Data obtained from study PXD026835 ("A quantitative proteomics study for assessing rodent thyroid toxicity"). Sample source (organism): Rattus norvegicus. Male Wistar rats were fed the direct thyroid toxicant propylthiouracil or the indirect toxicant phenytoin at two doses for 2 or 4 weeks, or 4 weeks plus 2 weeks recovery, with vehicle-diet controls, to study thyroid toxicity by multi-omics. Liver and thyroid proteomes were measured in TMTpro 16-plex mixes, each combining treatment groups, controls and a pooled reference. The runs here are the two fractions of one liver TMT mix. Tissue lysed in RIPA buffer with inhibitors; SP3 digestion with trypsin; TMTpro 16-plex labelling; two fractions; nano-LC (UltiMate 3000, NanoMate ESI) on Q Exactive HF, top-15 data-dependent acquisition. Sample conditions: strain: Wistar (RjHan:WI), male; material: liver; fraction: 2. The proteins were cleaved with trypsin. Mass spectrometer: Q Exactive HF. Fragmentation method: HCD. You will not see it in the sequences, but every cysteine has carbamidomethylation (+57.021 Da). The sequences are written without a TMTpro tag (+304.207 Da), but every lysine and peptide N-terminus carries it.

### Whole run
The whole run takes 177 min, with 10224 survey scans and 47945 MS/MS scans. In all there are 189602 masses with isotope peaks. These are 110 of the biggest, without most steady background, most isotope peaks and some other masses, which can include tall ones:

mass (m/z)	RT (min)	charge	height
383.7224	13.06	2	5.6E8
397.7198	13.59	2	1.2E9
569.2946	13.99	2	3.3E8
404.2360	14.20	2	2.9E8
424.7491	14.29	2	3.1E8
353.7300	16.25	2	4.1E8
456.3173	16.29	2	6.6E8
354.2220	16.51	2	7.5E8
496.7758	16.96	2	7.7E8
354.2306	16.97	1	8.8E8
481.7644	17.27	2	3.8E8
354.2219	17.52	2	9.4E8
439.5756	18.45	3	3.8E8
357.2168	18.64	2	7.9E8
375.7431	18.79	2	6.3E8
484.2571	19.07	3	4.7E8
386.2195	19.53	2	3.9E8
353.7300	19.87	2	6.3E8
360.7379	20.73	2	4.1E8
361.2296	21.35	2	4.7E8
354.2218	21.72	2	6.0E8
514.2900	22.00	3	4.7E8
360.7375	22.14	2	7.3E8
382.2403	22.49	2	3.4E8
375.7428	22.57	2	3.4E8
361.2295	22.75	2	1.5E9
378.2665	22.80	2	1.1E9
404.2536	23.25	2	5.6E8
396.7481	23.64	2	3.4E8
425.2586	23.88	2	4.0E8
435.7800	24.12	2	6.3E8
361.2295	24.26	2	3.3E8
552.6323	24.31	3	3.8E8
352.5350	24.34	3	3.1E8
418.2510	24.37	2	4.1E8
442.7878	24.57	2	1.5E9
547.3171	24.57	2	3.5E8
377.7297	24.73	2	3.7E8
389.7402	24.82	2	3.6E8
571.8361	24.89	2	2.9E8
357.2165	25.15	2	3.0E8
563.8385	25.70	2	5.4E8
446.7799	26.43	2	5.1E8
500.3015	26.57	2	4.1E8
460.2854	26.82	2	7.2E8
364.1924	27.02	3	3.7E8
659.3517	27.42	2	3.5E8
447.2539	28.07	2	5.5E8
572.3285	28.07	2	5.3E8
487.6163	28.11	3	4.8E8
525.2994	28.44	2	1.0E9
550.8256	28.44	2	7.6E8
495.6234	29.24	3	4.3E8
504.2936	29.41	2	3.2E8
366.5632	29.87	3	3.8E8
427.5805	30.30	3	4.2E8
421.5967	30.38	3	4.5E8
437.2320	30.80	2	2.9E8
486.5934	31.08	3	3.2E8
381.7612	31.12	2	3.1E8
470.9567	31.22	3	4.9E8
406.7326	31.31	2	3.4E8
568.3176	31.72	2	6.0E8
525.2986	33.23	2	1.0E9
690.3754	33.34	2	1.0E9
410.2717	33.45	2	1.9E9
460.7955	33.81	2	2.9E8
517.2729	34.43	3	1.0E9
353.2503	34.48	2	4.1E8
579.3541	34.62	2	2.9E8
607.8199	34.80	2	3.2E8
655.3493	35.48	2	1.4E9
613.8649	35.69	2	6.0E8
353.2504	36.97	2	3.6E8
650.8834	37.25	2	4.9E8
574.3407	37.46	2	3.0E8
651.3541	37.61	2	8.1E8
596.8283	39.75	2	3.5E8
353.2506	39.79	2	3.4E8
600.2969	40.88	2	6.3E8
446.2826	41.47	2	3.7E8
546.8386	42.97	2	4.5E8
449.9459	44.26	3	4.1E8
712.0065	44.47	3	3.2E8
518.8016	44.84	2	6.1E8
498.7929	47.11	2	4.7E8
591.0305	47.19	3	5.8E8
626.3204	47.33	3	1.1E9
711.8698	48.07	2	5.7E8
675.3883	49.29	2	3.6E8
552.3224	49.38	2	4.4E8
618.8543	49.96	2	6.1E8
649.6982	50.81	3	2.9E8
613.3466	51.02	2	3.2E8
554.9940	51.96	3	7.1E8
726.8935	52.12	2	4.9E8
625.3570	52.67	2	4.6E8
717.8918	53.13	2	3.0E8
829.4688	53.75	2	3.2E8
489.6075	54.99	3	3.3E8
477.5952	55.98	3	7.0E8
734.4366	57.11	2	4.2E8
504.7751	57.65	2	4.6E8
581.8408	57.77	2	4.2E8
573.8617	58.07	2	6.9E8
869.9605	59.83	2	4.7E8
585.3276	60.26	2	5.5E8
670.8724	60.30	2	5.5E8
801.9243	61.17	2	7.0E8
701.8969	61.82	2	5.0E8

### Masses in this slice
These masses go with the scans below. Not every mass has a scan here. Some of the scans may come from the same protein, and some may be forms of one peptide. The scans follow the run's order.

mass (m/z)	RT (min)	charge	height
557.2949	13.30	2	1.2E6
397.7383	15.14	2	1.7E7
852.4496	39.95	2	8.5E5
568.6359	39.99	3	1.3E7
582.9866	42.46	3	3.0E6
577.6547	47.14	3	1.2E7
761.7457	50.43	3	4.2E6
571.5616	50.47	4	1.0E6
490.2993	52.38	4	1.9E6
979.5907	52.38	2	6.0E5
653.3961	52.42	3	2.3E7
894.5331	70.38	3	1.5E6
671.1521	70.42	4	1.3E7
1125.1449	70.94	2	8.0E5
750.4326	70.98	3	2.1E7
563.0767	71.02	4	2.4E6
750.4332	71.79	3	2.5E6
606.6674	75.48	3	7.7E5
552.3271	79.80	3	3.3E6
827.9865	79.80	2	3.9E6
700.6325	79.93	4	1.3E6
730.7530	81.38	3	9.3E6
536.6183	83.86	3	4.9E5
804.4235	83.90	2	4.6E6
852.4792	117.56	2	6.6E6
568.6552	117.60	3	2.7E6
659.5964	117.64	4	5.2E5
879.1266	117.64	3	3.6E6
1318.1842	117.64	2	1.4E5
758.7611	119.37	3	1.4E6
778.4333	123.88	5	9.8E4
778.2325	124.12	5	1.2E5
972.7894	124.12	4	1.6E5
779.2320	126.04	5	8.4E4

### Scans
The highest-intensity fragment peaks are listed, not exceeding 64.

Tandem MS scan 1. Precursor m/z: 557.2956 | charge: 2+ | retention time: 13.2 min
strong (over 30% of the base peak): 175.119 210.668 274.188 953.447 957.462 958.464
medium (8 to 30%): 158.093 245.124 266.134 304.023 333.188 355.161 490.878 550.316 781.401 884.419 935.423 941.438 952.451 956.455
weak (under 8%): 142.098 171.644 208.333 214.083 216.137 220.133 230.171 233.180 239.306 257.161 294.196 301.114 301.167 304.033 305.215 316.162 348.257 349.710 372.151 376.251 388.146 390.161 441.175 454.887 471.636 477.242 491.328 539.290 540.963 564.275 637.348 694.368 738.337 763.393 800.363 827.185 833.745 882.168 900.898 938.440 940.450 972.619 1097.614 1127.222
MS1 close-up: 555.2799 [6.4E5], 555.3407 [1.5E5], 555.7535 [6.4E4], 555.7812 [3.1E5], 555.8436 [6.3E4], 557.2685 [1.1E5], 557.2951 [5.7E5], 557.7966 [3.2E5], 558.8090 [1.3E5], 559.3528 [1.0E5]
What each peak is: y1-NH3 at 158.093; y1 at 175.119; y2-NH3 at 245.124; tag ion at 305.215; y3-NH3 at 316.162; y3 at 333.188; a1 at 348.257; b1 at 376.251; y5 at 477.242; b3 at 550.316; y6 at 564.275; b4 at 637.348; b5 at 694.368; y8 at 738.337; b6-H2O at 763.393; b6 at 781.401
Proposed peptide: ASSSGSASR
P(correct): 0.99
Protein: Microtubule-associated protein RP/EB family member 2 (Mapre2, Q3B8Q0)

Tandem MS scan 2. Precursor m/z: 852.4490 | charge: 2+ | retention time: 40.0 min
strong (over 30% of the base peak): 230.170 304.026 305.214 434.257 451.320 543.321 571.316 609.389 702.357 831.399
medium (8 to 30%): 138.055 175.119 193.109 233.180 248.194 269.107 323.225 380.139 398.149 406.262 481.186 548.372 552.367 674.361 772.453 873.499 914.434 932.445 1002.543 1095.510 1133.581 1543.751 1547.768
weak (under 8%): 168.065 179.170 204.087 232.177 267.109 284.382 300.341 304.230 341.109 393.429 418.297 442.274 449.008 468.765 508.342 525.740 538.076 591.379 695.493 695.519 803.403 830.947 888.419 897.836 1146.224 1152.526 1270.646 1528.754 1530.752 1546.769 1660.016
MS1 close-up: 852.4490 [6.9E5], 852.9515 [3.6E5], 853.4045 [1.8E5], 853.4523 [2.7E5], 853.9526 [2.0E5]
What each peak is: internal HM at 269.107; tag ion at 305.214; internal HME-H2O at 380.139; internal HME at 398.149; a1 at 406.262; b1 at 434.257; y1 at 451.320; a2 at 543.321; y2 at 552.367; b2 at 571.316; y3-H2O at 591.379; y3 at 609.389; a3 at 674.361; b3 at 702.357; y4 at 772.453; a4 at 803.403; b4 at 831.399; y5 at 873.499; b5-H2O at 914.434; b5 at 932.445; y6 at 1002.543; b6 at 1095.510; y7 at 1133.581; b7 at 1152.526; y8 at 1270.646
Proposed peptide: EHMETYGTK
P(correct): 0.99
Protein: Sterol carrier protein 2 (Scp2, P11915)

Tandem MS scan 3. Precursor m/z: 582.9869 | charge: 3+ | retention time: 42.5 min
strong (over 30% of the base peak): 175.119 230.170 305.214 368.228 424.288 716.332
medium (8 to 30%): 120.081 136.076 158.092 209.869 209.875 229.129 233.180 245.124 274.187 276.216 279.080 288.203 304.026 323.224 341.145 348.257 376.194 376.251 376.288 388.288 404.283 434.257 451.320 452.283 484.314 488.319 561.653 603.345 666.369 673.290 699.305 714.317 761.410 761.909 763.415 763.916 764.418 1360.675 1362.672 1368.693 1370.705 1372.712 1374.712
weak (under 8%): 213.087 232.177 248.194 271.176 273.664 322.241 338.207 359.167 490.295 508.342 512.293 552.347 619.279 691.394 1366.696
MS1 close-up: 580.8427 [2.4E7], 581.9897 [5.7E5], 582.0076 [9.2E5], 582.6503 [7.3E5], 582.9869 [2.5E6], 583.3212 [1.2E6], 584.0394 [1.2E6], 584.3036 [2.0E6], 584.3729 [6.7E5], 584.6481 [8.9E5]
What each peak is: imm F at 120.081; y1-NH3 at 158.092; y1 at 175.119; y2-NH3 at 245.124; tag ion at 305.214; internal PGGE at 341.145; y3-NH3 at 359.167; y3 at 376.194; a1 at 424.288; b1 at 452.283; parent-CH4SO+++ at 561.653; y6 at 619.279; y7-NH3 at 699.305; y7 at 716.332
Proposed peptide: FM[+15.9949]KPGGENSR
P(correct): 0.99
Protein: Sterol carrier protein 2 (Scp2, P11915)

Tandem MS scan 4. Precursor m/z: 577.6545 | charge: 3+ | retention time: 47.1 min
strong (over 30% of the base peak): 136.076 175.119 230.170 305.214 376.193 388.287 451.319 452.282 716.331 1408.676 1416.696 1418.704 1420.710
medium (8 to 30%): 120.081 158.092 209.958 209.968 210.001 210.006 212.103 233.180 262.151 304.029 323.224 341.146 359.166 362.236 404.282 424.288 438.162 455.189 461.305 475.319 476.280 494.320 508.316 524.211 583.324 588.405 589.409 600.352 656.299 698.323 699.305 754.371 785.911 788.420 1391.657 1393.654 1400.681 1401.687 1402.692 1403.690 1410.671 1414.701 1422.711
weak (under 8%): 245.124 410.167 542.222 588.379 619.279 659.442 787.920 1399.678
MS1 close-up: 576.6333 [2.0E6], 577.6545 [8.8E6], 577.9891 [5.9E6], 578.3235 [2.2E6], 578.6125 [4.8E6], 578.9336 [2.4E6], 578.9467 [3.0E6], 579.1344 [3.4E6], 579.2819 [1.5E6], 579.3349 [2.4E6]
Relative to scan 3, this peptide measures about 16.00 Da lighter. Recurring here: that scan's b1, y1, y3, y6 and y7.
What each peak is: imm F at 120.081; y1-NH3 at 158.092; y1 at 175.119; internal PGG at 212.103; y2-NH3 at 245.124; y2 at 262.151; tag ion at 305.214; internal PGGE at 341.146; y3-NH3 at 359.166; y3 at 376.193; a1 at 424.288; b1 at 452.282; internal PGGEN at 455.189; b3++ at 508.316; internal PGGENS at 542.222; b2 at 583.324; y6 at 619.279; y7-H2O at 698.323; y7-NH3 at 699.305; y7 at 716.331
Proposed peptide: FMKPGGENSR
P(correct): 0.99
Protein: Sterol carrier protein 2 (Scp2, P11915)

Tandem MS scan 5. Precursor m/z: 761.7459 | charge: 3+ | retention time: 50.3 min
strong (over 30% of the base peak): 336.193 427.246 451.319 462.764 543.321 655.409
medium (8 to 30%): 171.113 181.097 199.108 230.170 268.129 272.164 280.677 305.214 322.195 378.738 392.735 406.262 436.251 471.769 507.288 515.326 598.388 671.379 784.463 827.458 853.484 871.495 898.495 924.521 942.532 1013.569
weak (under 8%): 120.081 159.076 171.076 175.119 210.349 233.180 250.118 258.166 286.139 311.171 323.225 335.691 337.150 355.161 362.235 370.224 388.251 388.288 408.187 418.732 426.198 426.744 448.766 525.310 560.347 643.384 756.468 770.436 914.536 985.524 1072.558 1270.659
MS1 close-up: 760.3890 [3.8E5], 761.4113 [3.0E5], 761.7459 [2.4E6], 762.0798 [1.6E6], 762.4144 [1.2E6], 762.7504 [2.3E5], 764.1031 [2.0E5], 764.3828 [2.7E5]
What each peak is: imm F at 120.081; internal SA at 159.076; internal PT-CO at 171.113; internal PT-H2O at 181.097; internal PT at 199.108; internal PTS-H2O at 268.129; b2++ at 272.164; internal PTS at 286.139; tag ion at 305.214; b3++ at 336.193; b4++ at 392.735; b1 at 406.262; b5-H2O++ at 427.246; b5++ at 436.251; y1 at 451.319; b6-H2O++ at 462.764; b6++ at 471.769; b7++ at 507.288; a2 at 515.326; b2-H2O at 525.310; b2 at 543.321; y2 at 598.388; a3 at 643.384; y3 at 655.409; b3 at 671.379; a4 at 756.468; y4 at 770.436; b4 at 784.463; y5 at 827.458; b5-H2O at 853.484; b5 at 871.495; y6 at 898.495; a6 at 914.536; b6-H2O at 924.521; b6 at 942.532; y7 at 985.524; b7 at 1013.569; y8 at 1072.558; y10 at 1270.659
Proposed peptide: THQISAAPTSSAGDGFK
P(correct): 0.99
Protein: Sterol carrier protein 2 (Scp2, P11915)

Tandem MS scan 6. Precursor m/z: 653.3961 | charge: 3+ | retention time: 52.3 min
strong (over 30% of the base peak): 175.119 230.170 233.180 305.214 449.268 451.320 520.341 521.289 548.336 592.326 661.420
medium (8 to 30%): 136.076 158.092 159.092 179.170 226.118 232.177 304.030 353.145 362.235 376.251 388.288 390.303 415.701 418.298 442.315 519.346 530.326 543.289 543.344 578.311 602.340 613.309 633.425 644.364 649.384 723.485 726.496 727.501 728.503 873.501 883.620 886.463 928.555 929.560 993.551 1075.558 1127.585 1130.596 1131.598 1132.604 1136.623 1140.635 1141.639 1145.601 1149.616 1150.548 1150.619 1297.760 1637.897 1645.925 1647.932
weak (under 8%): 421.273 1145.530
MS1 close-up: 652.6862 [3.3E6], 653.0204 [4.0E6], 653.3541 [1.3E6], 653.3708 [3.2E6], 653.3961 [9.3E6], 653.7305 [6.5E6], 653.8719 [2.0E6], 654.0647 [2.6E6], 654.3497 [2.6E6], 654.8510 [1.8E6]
What each peak is: tag ion at 305.214; b1 at 362.235; a2 at 421.273; y2++ at 442.315; b2 at 449.268; y1 at 451.320; a3 at 520.341; b3-H2O at 530.326; y4++ at 543.344; b3 at 548.336; a4 at 633.425; y6++ at 649.384; b4 at 661.420; b6 at 873.501; y2 at 883.620; b8 at 1075.558; y6 at 1297.760
Proposed peptide: GSVLPDSDKK
P(correct): 0.99
Protein: Sterol carrier protein 2 (Scp2, P11915)

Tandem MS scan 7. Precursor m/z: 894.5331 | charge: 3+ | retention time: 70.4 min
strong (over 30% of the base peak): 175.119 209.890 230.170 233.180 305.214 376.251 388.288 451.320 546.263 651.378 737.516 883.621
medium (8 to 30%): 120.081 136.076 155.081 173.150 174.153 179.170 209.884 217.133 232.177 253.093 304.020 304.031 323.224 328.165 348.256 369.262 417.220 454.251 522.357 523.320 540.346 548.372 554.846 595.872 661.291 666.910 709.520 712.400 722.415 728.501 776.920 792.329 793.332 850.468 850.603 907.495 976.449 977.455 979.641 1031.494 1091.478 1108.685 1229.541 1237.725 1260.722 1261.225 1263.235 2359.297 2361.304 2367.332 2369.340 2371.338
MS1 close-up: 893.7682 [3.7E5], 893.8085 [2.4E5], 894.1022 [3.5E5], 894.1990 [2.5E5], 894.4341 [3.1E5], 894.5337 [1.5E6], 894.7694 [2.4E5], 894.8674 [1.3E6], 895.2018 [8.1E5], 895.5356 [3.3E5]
What each peak is: imm F at 120.081; tag ion at 305.214; b1++ at 369.262; y1 at 451.320; b4++ at 554.846; a1 at 709.520; b7++ at 712.400; b1 at 737.516; b8++ at 776.920; b2 at 850.603; y2 at 883.621; y10-H2O++ at 907.495; b3 at 979.641; b4 at 1108.685; b5 at 1237.725
Proposed peptide: KLEEEGEEFVKK
P(correct): 0.99
Protein: Sterol carrier protein 2 (Scp2, P11915)

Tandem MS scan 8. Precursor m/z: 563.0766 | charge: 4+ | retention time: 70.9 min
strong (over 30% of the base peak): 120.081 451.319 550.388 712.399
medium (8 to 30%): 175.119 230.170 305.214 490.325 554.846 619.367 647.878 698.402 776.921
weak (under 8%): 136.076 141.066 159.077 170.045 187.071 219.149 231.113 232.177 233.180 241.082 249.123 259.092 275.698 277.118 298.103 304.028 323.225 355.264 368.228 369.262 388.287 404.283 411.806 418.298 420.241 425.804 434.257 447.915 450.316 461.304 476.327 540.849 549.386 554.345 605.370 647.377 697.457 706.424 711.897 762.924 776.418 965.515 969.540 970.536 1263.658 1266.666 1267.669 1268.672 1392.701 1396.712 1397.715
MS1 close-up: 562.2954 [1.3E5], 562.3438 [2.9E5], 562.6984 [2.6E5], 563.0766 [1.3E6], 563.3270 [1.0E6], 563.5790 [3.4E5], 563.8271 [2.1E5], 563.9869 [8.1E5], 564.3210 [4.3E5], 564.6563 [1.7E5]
Compared with scan 7, this peptide measures about 432.30 Da lighter. The peaks in common include that scan's b1++, b4++, b7++, b8++ and y1.
What each peak is: imm F at 120.081; internal EG-CO at 159.077; internal EG at 187.071; internal EE-H2O at 241.082; internal EF-CO at 249.123; internal EE at 259.092; y2++ at 275.698; internal EF at 277.118; tag ion at 305.214; b1++ at 369.262; b2++ at 425.804; y1 at 451.319; b3++ at 490.325; y2 at 550.388; b4++ at 554.846; b5++ at 619.367; b6++ at 647.878; y3 at 697.457; b7++ at 712.399; b8++ at 776.921
Proposed peptide: KLEEEGEEFVK
P(correct): 0.99
Protein: Sterol carrier protein 2 (Scp2, P11915)

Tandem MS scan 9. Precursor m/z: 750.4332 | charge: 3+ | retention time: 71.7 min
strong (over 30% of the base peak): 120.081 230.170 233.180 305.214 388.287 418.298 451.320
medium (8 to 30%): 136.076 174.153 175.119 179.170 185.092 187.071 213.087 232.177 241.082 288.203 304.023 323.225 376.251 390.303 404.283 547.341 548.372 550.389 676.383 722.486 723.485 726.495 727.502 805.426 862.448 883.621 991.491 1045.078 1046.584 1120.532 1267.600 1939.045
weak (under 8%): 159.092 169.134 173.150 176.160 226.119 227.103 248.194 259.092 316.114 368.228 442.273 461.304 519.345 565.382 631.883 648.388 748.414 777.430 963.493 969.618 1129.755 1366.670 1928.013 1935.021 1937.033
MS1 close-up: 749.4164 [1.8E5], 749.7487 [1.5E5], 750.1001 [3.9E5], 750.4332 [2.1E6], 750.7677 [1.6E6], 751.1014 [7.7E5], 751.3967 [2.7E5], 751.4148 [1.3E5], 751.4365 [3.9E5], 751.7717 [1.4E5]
Compared with scan 7, this peptide measures about 432.30 Da lighter. Shared peaks include that scan's y1 and y2. Shifted by that mass: scan 7's b2 to 418.298 (b1 here), b3 to 547.341 (b2 here), b4 to 676.383 (b3 here), b5 to 805.426 (b4 here).
What each peak is: imm F at 120.081; internal EG at 187.071; internal EE-H2O at 241.082; internal EE at 259.092; tag ion at 305.214; internal EEG at 316.114; a1 at 390.303; b1 at 418.298; y1 at 451.320; a2 at 519.345; b2 at 547.341; y4++ at 565.382; a3 at 648.388; b3 at 676.383; a4 at 777.430; b4 at 805.426; b5 at 862.448; y2 at 883.621; a6 at 963.493; b6 at 991.491; b7 at 1120.532; y4 at 1129.755; b8 at 1267.600; b9 at 1366.670
Proposed peptide: LEEEGEEFVKK
P(correct): 0.99
Protein: Sterol carrier protein 2 (Scp2, P11915)

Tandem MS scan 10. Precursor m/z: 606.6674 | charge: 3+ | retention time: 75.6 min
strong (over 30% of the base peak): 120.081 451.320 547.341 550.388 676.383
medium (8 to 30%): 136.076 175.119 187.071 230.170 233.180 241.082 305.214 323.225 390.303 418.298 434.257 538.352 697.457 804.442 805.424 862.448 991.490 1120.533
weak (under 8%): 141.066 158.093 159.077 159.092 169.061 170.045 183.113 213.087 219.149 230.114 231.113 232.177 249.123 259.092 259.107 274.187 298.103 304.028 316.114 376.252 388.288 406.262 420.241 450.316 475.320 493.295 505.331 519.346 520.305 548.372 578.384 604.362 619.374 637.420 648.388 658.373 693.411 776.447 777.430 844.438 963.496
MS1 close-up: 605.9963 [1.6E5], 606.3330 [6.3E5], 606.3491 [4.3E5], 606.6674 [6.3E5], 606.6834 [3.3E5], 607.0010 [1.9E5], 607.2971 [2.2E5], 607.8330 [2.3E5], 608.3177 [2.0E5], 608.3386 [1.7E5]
What each peak is: imm F at 120.081; internal EG-CO at 159.077; internal EG-H2O at 169.061; internal EG at 187.071; internal EE-H2O at 241.082; internal EE at 259.092; internal EEG-H2O at 298.103; tag ion at 305.214; internal EEG at 316.114; a1 at 390.303; b1 at 418.298; y1 at 451.320; a2 at 519.346; b2 at 547.341; y2 at 550.388; a3 at 648.388; b3-H2O at 658.373; b3 at 676.383; y3 at 697.457; a4 at 777.430; b4 at 805.424; b5-H2O at 844.438; b5 at 862.448; a6 at 963.496; b6 at 991.490; b7 at 1120.533
Proposed peptide: LEEEGEEFVK at M+1
P(correct): 0.99
Protein: Sterol carrier protein 2 (Scp2, P11915)

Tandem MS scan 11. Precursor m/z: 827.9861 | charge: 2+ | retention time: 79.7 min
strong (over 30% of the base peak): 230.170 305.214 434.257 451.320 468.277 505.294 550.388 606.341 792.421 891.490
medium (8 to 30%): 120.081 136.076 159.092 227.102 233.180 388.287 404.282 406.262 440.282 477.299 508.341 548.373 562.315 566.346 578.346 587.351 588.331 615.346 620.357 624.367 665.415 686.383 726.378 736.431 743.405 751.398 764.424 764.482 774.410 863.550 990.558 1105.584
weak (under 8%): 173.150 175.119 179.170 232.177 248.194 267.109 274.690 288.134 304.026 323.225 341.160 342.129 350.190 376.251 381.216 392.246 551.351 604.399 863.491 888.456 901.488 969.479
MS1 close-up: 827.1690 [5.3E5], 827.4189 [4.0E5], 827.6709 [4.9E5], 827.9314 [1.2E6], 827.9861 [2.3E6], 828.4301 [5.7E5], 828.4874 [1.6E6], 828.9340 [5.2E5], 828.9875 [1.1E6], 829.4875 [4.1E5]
What each peak is: imm W at 159.092; internal TW at 288.134; tag ion at 305.214; a1 at 406.262; b1 at 434.257; y1 at 451.320; a2 at 477.299; b2 at 505.294; y2 at 550.388; a3 at 578.346; b3-H2O at 588.331; b3 at 606.341; y3 at 665.415; a4 at 764.424; y4 at 764.482; b4-H2O at 774.410; b4 at 792.421; a5 at 863.491; y5 at 863.550; b5 at 891.490; b6 at 990.558; b7 at 1105.584
Proposed peptide: EATWVVDVK
P(correct): 0.99
Protein: Sterol carrier protein 2 (Scp2, P11915)
Probably mixed in: YFAGWCDK (2+, m/z 827.93): y2 at 566.346; b2 at 615.346; b3 at 686.383; y3 at 726.378; b4 at 743.405; y5 at 969.479

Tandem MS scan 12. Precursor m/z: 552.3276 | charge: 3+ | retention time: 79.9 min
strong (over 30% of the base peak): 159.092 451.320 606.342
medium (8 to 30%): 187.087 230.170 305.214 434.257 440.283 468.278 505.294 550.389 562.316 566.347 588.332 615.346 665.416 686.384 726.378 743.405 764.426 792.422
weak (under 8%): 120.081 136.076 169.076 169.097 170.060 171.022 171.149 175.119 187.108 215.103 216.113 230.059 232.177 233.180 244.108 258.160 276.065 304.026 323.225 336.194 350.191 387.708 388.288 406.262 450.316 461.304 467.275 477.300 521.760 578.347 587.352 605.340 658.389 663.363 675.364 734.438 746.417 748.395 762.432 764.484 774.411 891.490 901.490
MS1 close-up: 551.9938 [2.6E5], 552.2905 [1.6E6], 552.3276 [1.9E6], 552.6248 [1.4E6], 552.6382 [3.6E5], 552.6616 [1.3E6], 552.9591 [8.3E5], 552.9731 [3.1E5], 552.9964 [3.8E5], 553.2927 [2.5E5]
Same neutral mass as scan 11, at another charge and at about the same time. Shared peaks include that scan's b2, b3, b4, b5, y1, y2, y3 and y4.
What each peak is: imm W at 159.092; internal VD-CO at 187.108; internal VD at 215.103; tag ion at 305.214; a1 at 406.262; b1 at 434.257; y1 at 451.320; a2 at 477.300; b2 at 505.294; y2 at 550.389; a3 at 578.347; b3-H2O at 588.332; b3 at 606.342; y3 at 665.416; a4 at 764.426; y4 at 764.484; b4-H2O at 774.411; b4 at 792.422; b5 at 891.490
Proposed peptide: EATWVVDVK
P(correct): 0.99
Protein: Sterol carrier protein 2 (Scp2, P11915)

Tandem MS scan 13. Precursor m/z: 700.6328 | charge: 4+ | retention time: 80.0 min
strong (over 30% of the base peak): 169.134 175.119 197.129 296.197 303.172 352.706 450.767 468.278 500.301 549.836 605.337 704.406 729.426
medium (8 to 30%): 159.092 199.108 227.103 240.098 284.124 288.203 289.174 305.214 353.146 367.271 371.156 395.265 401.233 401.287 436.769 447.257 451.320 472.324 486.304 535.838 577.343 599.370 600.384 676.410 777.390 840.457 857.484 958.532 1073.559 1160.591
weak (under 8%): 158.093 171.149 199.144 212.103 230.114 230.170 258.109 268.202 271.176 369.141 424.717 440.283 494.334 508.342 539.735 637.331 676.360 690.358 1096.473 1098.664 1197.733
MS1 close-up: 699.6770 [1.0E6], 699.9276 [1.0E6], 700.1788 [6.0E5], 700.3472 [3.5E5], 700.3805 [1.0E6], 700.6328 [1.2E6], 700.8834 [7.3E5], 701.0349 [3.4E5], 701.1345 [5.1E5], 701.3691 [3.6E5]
What each peak is: y1-NH3 at 158.093; internal VP-CO at 169.134; internal VV-CO at 171.149; y1 at 175.119; internal VP at 197.129; internal PE-CO at 199.108; internal VV at 199.144; internal TQ-H2O at 212.103; internal PE at 227.103; internal TQ at 230.114; internal QE-H2O at 240.098; internal QE at 258.109; y2-NH3 at 271.176; internal PEG at 284.124; y2 at 288.203; internal VPV at 296.197; b2++ at 303.172; tag ion at 305.214; b3++ at 352.706; internal PEGS at 371.156; internal VPVV at 395.265; b4++ at 401.233; y3 at 401.287; a1 at 440.283; b5++ at 450.767; b1 at 468.278; y4 at 472.324; internal PVVVV at 494.334; b6++ at 500.301; b7++ at 549.836; a2 at 577.343; b8++ at 599.370; y5 at 600.384; b2 at 605.337; a3 at 676.410; b3 at 704.406; y6 at 729.426; y7-NH3 at 840.457; y7 at 857.484; y8 at 958.532; y9 at 1073.559; b7 at 1098.664; y10 at 1160.591; b8 at 1197.733
Proposed peptide: YHVPVVVVPEGSASDTQEQAILR at M+1
P(correct): 0.99
Protein: Dolichyl-diphosphooligosaccharide--protein glycosyltransferase subunit 2 (Rpn2, P25235)

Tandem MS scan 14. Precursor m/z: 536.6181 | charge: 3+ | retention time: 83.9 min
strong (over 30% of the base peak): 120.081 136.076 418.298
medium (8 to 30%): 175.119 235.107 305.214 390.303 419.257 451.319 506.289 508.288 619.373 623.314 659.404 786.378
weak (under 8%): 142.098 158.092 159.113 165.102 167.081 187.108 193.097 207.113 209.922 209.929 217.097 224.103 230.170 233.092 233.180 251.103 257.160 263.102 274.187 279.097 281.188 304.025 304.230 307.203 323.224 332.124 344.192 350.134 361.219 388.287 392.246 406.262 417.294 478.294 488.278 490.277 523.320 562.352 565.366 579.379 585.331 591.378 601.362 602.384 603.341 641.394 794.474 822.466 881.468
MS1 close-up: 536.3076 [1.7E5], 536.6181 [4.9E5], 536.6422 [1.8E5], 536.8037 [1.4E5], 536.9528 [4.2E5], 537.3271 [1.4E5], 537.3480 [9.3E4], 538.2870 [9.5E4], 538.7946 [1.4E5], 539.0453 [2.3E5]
What each peak is: imm F at 120.081; imm Y at 136.076; y1-NH3 at 158.092; internal SV-CO at 159.113; y1 at 175.119; internal SV at 187.108; internal FS-CO at 207.113; internal FS-H2O at 217.097; internal FS at 235.107; internal YD-CO at 251.103; y2-NH3 at 257.160; internal DF at 263.102; y2 at 274.187; internal YD at 279.097; tag ion at 305.214; internal DFS-H2O at 332.124; y3-NH3 at 344.192; internal DFS at 350.134; y3 at 361.219; a1 at 390.303; b1 at 418.298; y4-H2O at 490.277; y4 at 508.288; b3 at 602.384; y5 at 623.314; b4-H2O at 641.394; b4 at 659.404; y6 at 786.378; a5 at 794.474; b5 at 822.466
Proposed peptide: LPSGYYDFSVR
P(correct): 0.99
Protein: Dolichyl-diphosphooligosaccharide--protein glycosyltransferase subunit 2 (Rpn2, P25235)

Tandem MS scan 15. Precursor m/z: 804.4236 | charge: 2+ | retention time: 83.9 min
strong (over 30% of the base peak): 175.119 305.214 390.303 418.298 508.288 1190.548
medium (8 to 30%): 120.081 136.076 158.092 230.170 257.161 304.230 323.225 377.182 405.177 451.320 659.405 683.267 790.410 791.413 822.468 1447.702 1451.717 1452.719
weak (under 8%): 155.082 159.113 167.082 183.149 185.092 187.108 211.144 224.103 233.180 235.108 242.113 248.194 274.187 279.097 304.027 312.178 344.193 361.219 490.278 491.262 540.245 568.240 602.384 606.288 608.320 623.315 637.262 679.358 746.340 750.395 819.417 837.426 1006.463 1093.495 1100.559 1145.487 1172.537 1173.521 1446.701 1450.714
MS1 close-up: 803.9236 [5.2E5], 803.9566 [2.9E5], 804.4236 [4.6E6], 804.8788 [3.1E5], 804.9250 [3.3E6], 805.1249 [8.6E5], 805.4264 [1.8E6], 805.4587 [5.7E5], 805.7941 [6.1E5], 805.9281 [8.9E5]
Same neutral mass as scan 14, at another charge and at about the same time. Recurring here: that scan's b3, b4, b5, y1, y2, y3, y4 and y5.
What each peak is: imm F at 120.081; imm Y at 136.076; y1-NH3 at 158.092; internal SV-CO at 159.113; internal PS-H2O at 167.082; y1 at 175.119; internal PS at 185.092; internal SV at 187.108; internal PSG-H2O at 224.103; internal FS at 235.108; internal PSG at 242.113; y2-NH3 at 257.161; y2 at 274.187; internal YD at 279.097; tag ion at 305.214; y3-NH3 at 344.193; y3 at 361.219; a1 at 390.303; internal PSGY at 405.177; b1 at 418.298; y4-H2O at 490.278; y4-NH3 at 491.262; y4 at 508.288; internal PSGYY at 568.240; b3 at 602.384; y5-NH3 at 606.288; y5 at 623.315; b4 at 659.405; internal PSGYYD at 683.267; b5 at 822.468; y8 at 1006.463; y9 at 1093.495; b7 at 1100.559; y10-H2O at 1172.537; y10-NH3 at 1173.521; y10 at 1190.548
Proposed peptide: LPSGYYDFSVR
P(correct): 0.99
Protein: Dolichyl-diphosphooligosaccharide--protein glycosyltransferase subunit 2 (Rpn2, P25235)

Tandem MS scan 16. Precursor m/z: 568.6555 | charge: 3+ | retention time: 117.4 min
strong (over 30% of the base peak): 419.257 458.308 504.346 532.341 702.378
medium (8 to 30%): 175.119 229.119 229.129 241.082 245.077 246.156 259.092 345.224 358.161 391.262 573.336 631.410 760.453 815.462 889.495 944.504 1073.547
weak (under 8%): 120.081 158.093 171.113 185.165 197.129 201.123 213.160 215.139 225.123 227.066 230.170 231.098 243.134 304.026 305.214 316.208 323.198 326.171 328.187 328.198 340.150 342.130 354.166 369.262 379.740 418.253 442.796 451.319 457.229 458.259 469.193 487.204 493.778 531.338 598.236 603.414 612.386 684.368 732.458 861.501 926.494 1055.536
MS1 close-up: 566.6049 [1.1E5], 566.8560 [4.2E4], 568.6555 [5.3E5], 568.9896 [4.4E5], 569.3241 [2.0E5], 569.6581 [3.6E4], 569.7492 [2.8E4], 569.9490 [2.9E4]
What each peak is: y1-NH3 at 158.093; internal VA at 171.113; y1 at 175.119; internal IV-CO at 185.165; internal VE-CO at 201.123; internal IV at 213.160; internal EI-CO at 215.139; internal EI-H2O at 225.123; internal ED-H2O at 227.066; internal VE at 229.119; y2-NH3 at 229.129; internal EE-CO at 231.098; internal EE-H2O at 241.082; internal EI at 243.134; internal ED at 245.077; y2 at 246.156; internal EE at 259.092; tag ion at 305.214; internal DLV at 328.187; y3-NH3 at 328.198; internal VEE-H2O at 340.150; y3 at 345.224; internal VEE at 358.161; a1 at 391.262; b1 at 419.257; internal EDLV at 457.229; y4 at 458.308; internal EIED at 487.204; a2 at 504.346; b2 at 532.341; y5 at 573.336; a3 at 603.414; b3 at 631.410; y6-H2O at 684.368; y6 at 702.378; a4 at 732.458; b4 at 760.453; y7 at 815.462; a5 at 861.501; b5 at 889.495; y8-H2O at 926.494; y8 at 944.504; y9-H2O at 1055.536; y9 at 1073.547
Proposed peptide: NIVEEIEDLVAR
P(correct): 0.99
Protein: Dolichyl-diphosphooligosaccharide--protein glycosyltransferase subunit 2 (Rpn2, P25235)

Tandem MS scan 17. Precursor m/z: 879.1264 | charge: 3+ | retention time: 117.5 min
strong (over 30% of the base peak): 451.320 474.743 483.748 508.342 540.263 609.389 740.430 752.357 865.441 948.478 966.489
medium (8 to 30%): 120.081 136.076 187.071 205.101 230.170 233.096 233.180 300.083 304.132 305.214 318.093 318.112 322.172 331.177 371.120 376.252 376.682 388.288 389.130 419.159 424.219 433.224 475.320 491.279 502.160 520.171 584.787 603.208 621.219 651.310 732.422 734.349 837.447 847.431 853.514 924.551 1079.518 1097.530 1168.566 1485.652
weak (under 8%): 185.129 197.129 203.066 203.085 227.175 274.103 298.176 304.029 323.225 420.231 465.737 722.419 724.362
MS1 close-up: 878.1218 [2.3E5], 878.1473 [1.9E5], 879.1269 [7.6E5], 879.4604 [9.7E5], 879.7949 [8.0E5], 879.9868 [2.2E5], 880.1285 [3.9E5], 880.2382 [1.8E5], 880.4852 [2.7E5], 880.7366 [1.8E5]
What each peak is: internal LA at 185.129; internal AD at 187.071; internal DS at 203.066; internal MA at 203.085; internal TM-CO at 205.101; internal LL at 227.175; internal TM at 233.096; internal ADS at 274.103; internal DSD-H2O at 300.083; internal TMA at 304.132; tag ion at 305.214; internal DSD at 318.093; internal MAD at 318.112; b1 at 376.252; internal ADSD at 389.130; internal TMAD at 419.159; y1 at 451.320; b2 at 491.279; y2 at 508.342; y3 at 609.389; b3 at 651.310; y4-H2O at 722.419; a4 at 724.362; b4-H2O at 734.349; y4 at 740.430; b4 at 752.357; a5 at 837.447; b5-H2O at 847.431; y5 at 853.514; b5 at 865.441; y6 at 924.551; b6-H2O at 948.478; b6 at 966.489; b7-H2O at 1079.518; b7 at 1097.530; b8 at 1168.566; b11 at 1485.652
Proposed peptide: ADCTITMADSDLLALMTGK
P(correct): 0.99
Protein: Sterol carrier protein 2 (Scp2, P11915)

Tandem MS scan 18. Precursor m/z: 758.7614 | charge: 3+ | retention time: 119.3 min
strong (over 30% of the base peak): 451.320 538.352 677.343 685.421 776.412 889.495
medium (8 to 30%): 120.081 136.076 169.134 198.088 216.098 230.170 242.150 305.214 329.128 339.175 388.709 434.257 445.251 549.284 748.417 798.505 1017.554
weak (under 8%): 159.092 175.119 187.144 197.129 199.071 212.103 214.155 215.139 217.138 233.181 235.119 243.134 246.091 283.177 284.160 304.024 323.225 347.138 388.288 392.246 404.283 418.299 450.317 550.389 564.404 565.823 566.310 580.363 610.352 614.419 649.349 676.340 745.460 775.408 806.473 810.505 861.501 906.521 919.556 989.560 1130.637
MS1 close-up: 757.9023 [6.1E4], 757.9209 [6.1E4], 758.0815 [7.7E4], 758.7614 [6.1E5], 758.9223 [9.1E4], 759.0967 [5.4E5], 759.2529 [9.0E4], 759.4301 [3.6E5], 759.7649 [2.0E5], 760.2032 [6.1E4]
What each peak is: imm F at 120.081; internal TI-CO at 187.144; internal TI-H2O at 197.129; internal NT-H2O at 198.088; internal IQ-CO at 214.155; internal TI at 215.139; internal NT at 216.098; internal IQ at 242.150; internal MN at 246.091; tag ion at 305.214; internal MNT-H2O at 329.128; internal MNT at 347.138; b1 at 434.257; y1 at 451.320; y2 at 538.352; b2 at 549.284; a3 at 649.349; b3 at 677.343; y3 at 685.421; a4 at 748.417; b4 at 776.412; y4 at 798.505; a5 at 861.501; b5 at 889.495; a6 at 989.560; b6 at 1017.554; b7 at 1130.637
Proposed peptide: EDQVIQLMNTIFSK
P(correct): 0.99
Protein: Dolichyl-diphosphooligosaccharide--protein glycosyltransferase subunit 2 (Rpn2, P25235)

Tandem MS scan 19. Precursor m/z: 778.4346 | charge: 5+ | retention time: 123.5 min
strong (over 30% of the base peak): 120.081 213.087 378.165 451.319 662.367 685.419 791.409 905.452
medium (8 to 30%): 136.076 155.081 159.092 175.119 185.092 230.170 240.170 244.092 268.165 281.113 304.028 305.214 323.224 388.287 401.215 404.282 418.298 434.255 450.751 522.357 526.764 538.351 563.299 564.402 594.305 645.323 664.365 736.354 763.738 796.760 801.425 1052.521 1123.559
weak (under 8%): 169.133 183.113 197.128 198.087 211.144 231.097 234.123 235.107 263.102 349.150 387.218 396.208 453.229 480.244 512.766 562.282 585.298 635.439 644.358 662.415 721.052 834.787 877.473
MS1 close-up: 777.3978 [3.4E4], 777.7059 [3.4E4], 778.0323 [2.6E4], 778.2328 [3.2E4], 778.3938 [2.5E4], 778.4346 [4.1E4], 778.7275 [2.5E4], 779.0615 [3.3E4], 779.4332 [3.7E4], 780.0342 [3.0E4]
What each peak is: imm F at 120.081; tag ion at 305.214; b4++ at 401.215; b1 at 418.298; b5++ at 450.751; y1 at 451.319; y2 at 538.351; b8-H2O++ at 585.298; b8++ at 594.305; b3 at 664.365; y3 at 685.419; b14+++ at 721.052; b15+++ at 763.738; b16+++ at 796.760; b4 at 801.425
Proposed peptide: LMDHVGTEPSIKEDQVIQLMNTIFSK at M+2
P(correct): 0.90
Protein: Dolichyl-diphosphooligosaccharide--protein glycosyltransferase subunit 2 (Rpn2, P25235)

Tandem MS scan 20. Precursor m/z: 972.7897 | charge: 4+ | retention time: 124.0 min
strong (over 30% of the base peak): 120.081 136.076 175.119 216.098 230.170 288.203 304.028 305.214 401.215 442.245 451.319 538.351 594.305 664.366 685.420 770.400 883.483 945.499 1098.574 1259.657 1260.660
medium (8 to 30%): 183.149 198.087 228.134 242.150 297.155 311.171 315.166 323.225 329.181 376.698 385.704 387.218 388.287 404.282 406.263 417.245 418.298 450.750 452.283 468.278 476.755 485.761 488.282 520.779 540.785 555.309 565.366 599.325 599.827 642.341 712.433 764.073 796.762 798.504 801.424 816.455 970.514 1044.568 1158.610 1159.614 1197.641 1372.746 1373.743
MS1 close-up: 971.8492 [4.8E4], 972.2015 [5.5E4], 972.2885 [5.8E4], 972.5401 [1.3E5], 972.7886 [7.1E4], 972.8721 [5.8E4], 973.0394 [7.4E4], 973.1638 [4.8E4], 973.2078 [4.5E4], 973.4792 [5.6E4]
What each peak is: imm F at 120.081; tag ion at 305.214; internal NTI-H2O at 311.171; internal NTI at 329.181; b4++ at 401.215; b1 at 418.298; b5++ at 450.750; y1 at 451.319; b7-H2O++ at 520.779; y2 at 538.351; b8++ at 594.305; b3 at 664.366; y3 at 685.420; b16+++ at 796.762; y4 at 798.504; b4 at 801.424
Proposed peptide: LMDHVGTEPSIKEDQVIQLMNTIFSK at M+2
P(correct): 0.90
Protein: Dolichyl-diphosphooligosaccharide--protein glycosyltransferase subunit 2 (Rpn2, P25235)

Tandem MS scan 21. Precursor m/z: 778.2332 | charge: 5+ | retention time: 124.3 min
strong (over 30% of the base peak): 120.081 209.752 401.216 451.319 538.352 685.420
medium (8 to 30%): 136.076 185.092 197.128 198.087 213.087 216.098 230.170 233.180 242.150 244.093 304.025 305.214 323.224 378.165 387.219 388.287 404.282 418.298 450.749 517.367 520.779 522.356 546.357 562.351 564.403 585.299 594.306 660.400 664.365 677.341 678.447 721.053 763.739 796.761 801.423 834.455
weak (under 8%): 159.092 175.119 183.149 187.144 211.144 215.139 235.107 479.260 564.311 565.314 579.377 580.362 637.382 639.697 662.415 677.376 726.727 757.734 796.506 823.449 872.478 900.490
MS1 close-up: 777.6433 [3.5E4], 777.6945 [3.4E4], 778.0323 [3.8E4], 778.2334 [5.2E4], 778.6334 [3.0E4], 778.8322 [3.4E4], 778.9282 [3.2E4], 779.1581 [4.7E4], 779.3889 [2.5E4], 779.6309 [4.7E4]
What each peak is: imm F at 120.081; internal PS at 185.092; internal TI-CO at 187.144; internal TI-H2O at 197.128; internal NT-H2O at 198.087; internal TI at 215.139; internal NT at 216.098; internal FS at 235.107; internal IQ at 242.150; internal DQ at 244.093; tag ion at 305.214; b4++ at 401.216; b1 at 418.298; b5++ at 450.749; y1 at 451.319; b6++ at 479.260; b7-H2O++ at 520.779; y2 at 538.352; internal KE at 562.351; y7-NH3++ at 564.311; b8-H2O++ at 585.299; b8++ at 594.306; b12+++ at 639.697; b3 at 664.365; b10-H2O++ at 677.341; internal KED at 677.376; y3 at 685.420; b14+++ at 721.053; b15+++ at 763.739; b16+++ at 796.761; b4 at 801.423; b17+++ at 834.455; b5 at 900.490
Proposed peptide: LMDHVGTEPSIKEDQVIQLMNTIFSK at M+1
P(correct): 0.98
Protein: Dolichyl-diphosphooligosaccharide--protein glycosyltransferase subunit 2 (Rpn2, P25235)

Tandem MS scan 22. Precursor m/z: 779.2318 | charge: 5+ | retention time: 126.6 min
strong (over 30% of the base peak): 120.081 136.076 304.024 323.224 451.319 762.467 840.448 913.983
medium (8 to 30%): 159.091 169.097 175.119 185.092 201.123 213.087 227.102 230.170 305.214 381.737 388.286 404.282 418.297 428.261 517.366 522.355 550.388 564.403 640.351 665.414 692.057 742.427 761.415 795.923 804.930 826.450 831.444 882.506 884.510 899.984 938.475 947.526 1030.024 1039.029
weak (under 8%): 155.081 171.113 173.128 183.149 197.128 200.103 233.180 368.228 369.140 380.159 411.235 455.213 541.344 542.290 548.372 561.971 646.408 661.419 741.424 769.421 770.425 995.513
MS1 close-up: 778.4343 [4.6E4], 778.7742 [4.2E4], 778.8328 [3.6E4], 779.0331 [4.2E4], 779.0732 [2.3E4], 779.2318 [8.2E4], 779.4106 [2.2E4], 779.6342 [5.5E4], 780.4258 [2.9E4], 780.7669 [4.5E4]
What each peak is: imm F at 120.081; imm Y at 136.076; internal GL at 171.113; internal SL-CO at 173.128; internal PD-CO at 185.092; internal VP at 197.128; internal AQ at 200.103; internal SL at 201.123; internal PD at 213.087; tag ion at 305.214; y4++ at 381.737; y1 at 451.319; a3 at 548.372; y2 at 550.388; b9++ at 640.351; y3 at 665.414; b11++ at 761.415; y4 at 762.467; b12-H2O++ at 795.923; b12++ at 804.930; b13-H2O++ at 831.444; b13++ at 840.448; b14++ at 913.983; b15++ at 995.513; b16-H2O++ at 1030.024; b16++ at 1039.029
Proposed peptide: ASLDRPFTSLESAFYSIVGLNSLGAQVPDVK at M+2
P(correct): 0.90
Protein: Dolichyl-diphosphooligosaccharide--protein glycosyltransferase subunit 2 (Rpn2, P25235)

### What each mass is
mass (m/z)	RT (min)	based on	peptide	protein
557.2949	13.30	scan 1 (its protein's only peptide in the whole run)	ASSSGSASR	Mapre2 (rests on one peptide)
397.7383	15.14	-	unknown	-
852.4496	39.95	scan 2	EHMETYGTK	Scp2
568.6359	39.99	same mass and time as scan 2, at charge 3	EHMETYGTK	Scp2
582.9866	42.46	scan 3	FM[+15.9949]KPGGENSR	Scp2
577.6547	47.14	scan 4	FMKPGGENSR	Scp2
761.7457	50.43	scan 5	THQISAAPTSSAGDGFK	Scp2
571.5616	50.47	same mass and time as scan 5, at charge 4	THQISAAPTSSAGDGFK	Scp2
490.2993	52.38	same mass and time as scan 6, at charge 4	GSVLPDSDKK	Scp2
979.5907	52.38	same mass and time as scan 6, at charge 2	GSVLPDSDKK	Scp2
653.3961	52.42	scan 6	GSVLPDSDKK	Scp2
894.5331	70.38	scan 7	KLEEEGEEFVKK	Scp2
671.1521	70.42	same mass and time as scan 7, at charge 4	KLEEEGEEFVKK	Scp2
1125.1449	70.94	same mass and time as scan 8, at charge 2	KLEEEGEEFVK	Scp2
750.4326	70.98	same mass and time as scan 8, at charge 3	KLEEEGEEFVK	Scp2
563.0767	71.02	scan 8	KLEEEGEEFVK	Scp2
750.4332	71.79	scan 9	LEEEGEEFVKK	Scp2
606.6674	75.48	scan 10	LEEEGEEFVK at M+1	Scp2
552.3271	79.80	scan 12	EATWVVDVK	Scp2
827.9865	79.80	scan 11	EATWVVDVK	Scp2
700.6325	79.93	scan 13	YHVPVVVVPEGSASDTQEQAILR at M+1	Rpn2
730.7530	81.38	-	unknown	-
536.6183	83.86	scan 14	LPSGYYDFSVR	Rpn2
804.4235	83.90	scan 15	LPSGYYDFSVR	Rpn2
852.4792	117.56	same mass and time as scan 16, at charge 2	NIVEEIEDLVAR	Rpn2
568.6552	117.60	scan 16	NIVEEIEDLVAR	Rpn2
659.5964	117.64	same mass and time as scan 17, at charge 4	ADCTITMADSDLLALMTGK	Scp2
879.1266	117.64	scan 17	ADCTITMADSDLLALMTGK	Scp2
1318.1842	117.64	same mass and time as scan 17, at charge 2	ADCTITMADSDLLALMTGK	Scp2
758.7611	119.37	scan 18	EDQVIQLMNTIFSK	Rpn2
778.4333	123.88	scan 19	LMDHVGTEPSIKEDQVIQLMNTIFSK at M+2	Rpn2
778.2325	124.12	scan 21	LMDHVGTEPSIKEDQVIQLMNTIFSK at M+1	Rpn2
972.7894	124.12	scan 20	LMDHVGTEPSIKEDQVIQLMNTIFSK at M+2	Rpn2
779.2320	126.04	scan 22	ASLDRPFTSLESAFYSIVGLNSLGAQVPDVK at M+2	Rpn2

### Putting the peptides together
- Scans 2, 3, 4, 5, 6, 7, 8, 9, 10, 11, 12 and 17: 10 peptides of Sterol carrier protein 2 (Scp2, P11915). These scans cover residues 24-33, 169-177, 416-432, 443-454, 471-479 and 483-511 of its 547 residues.
- Scans 13, 14, 15, 16, 18, 19, 20, 21 and 22: 6 peptides of Dolichyl-diphosphooligosaccharide--protein glycosyltransferase subunit 2 (Rpn2, P25235). These scans cover residues 39-69, 179-190, 218-243, 267-289 and 341-351 of its 631 residues.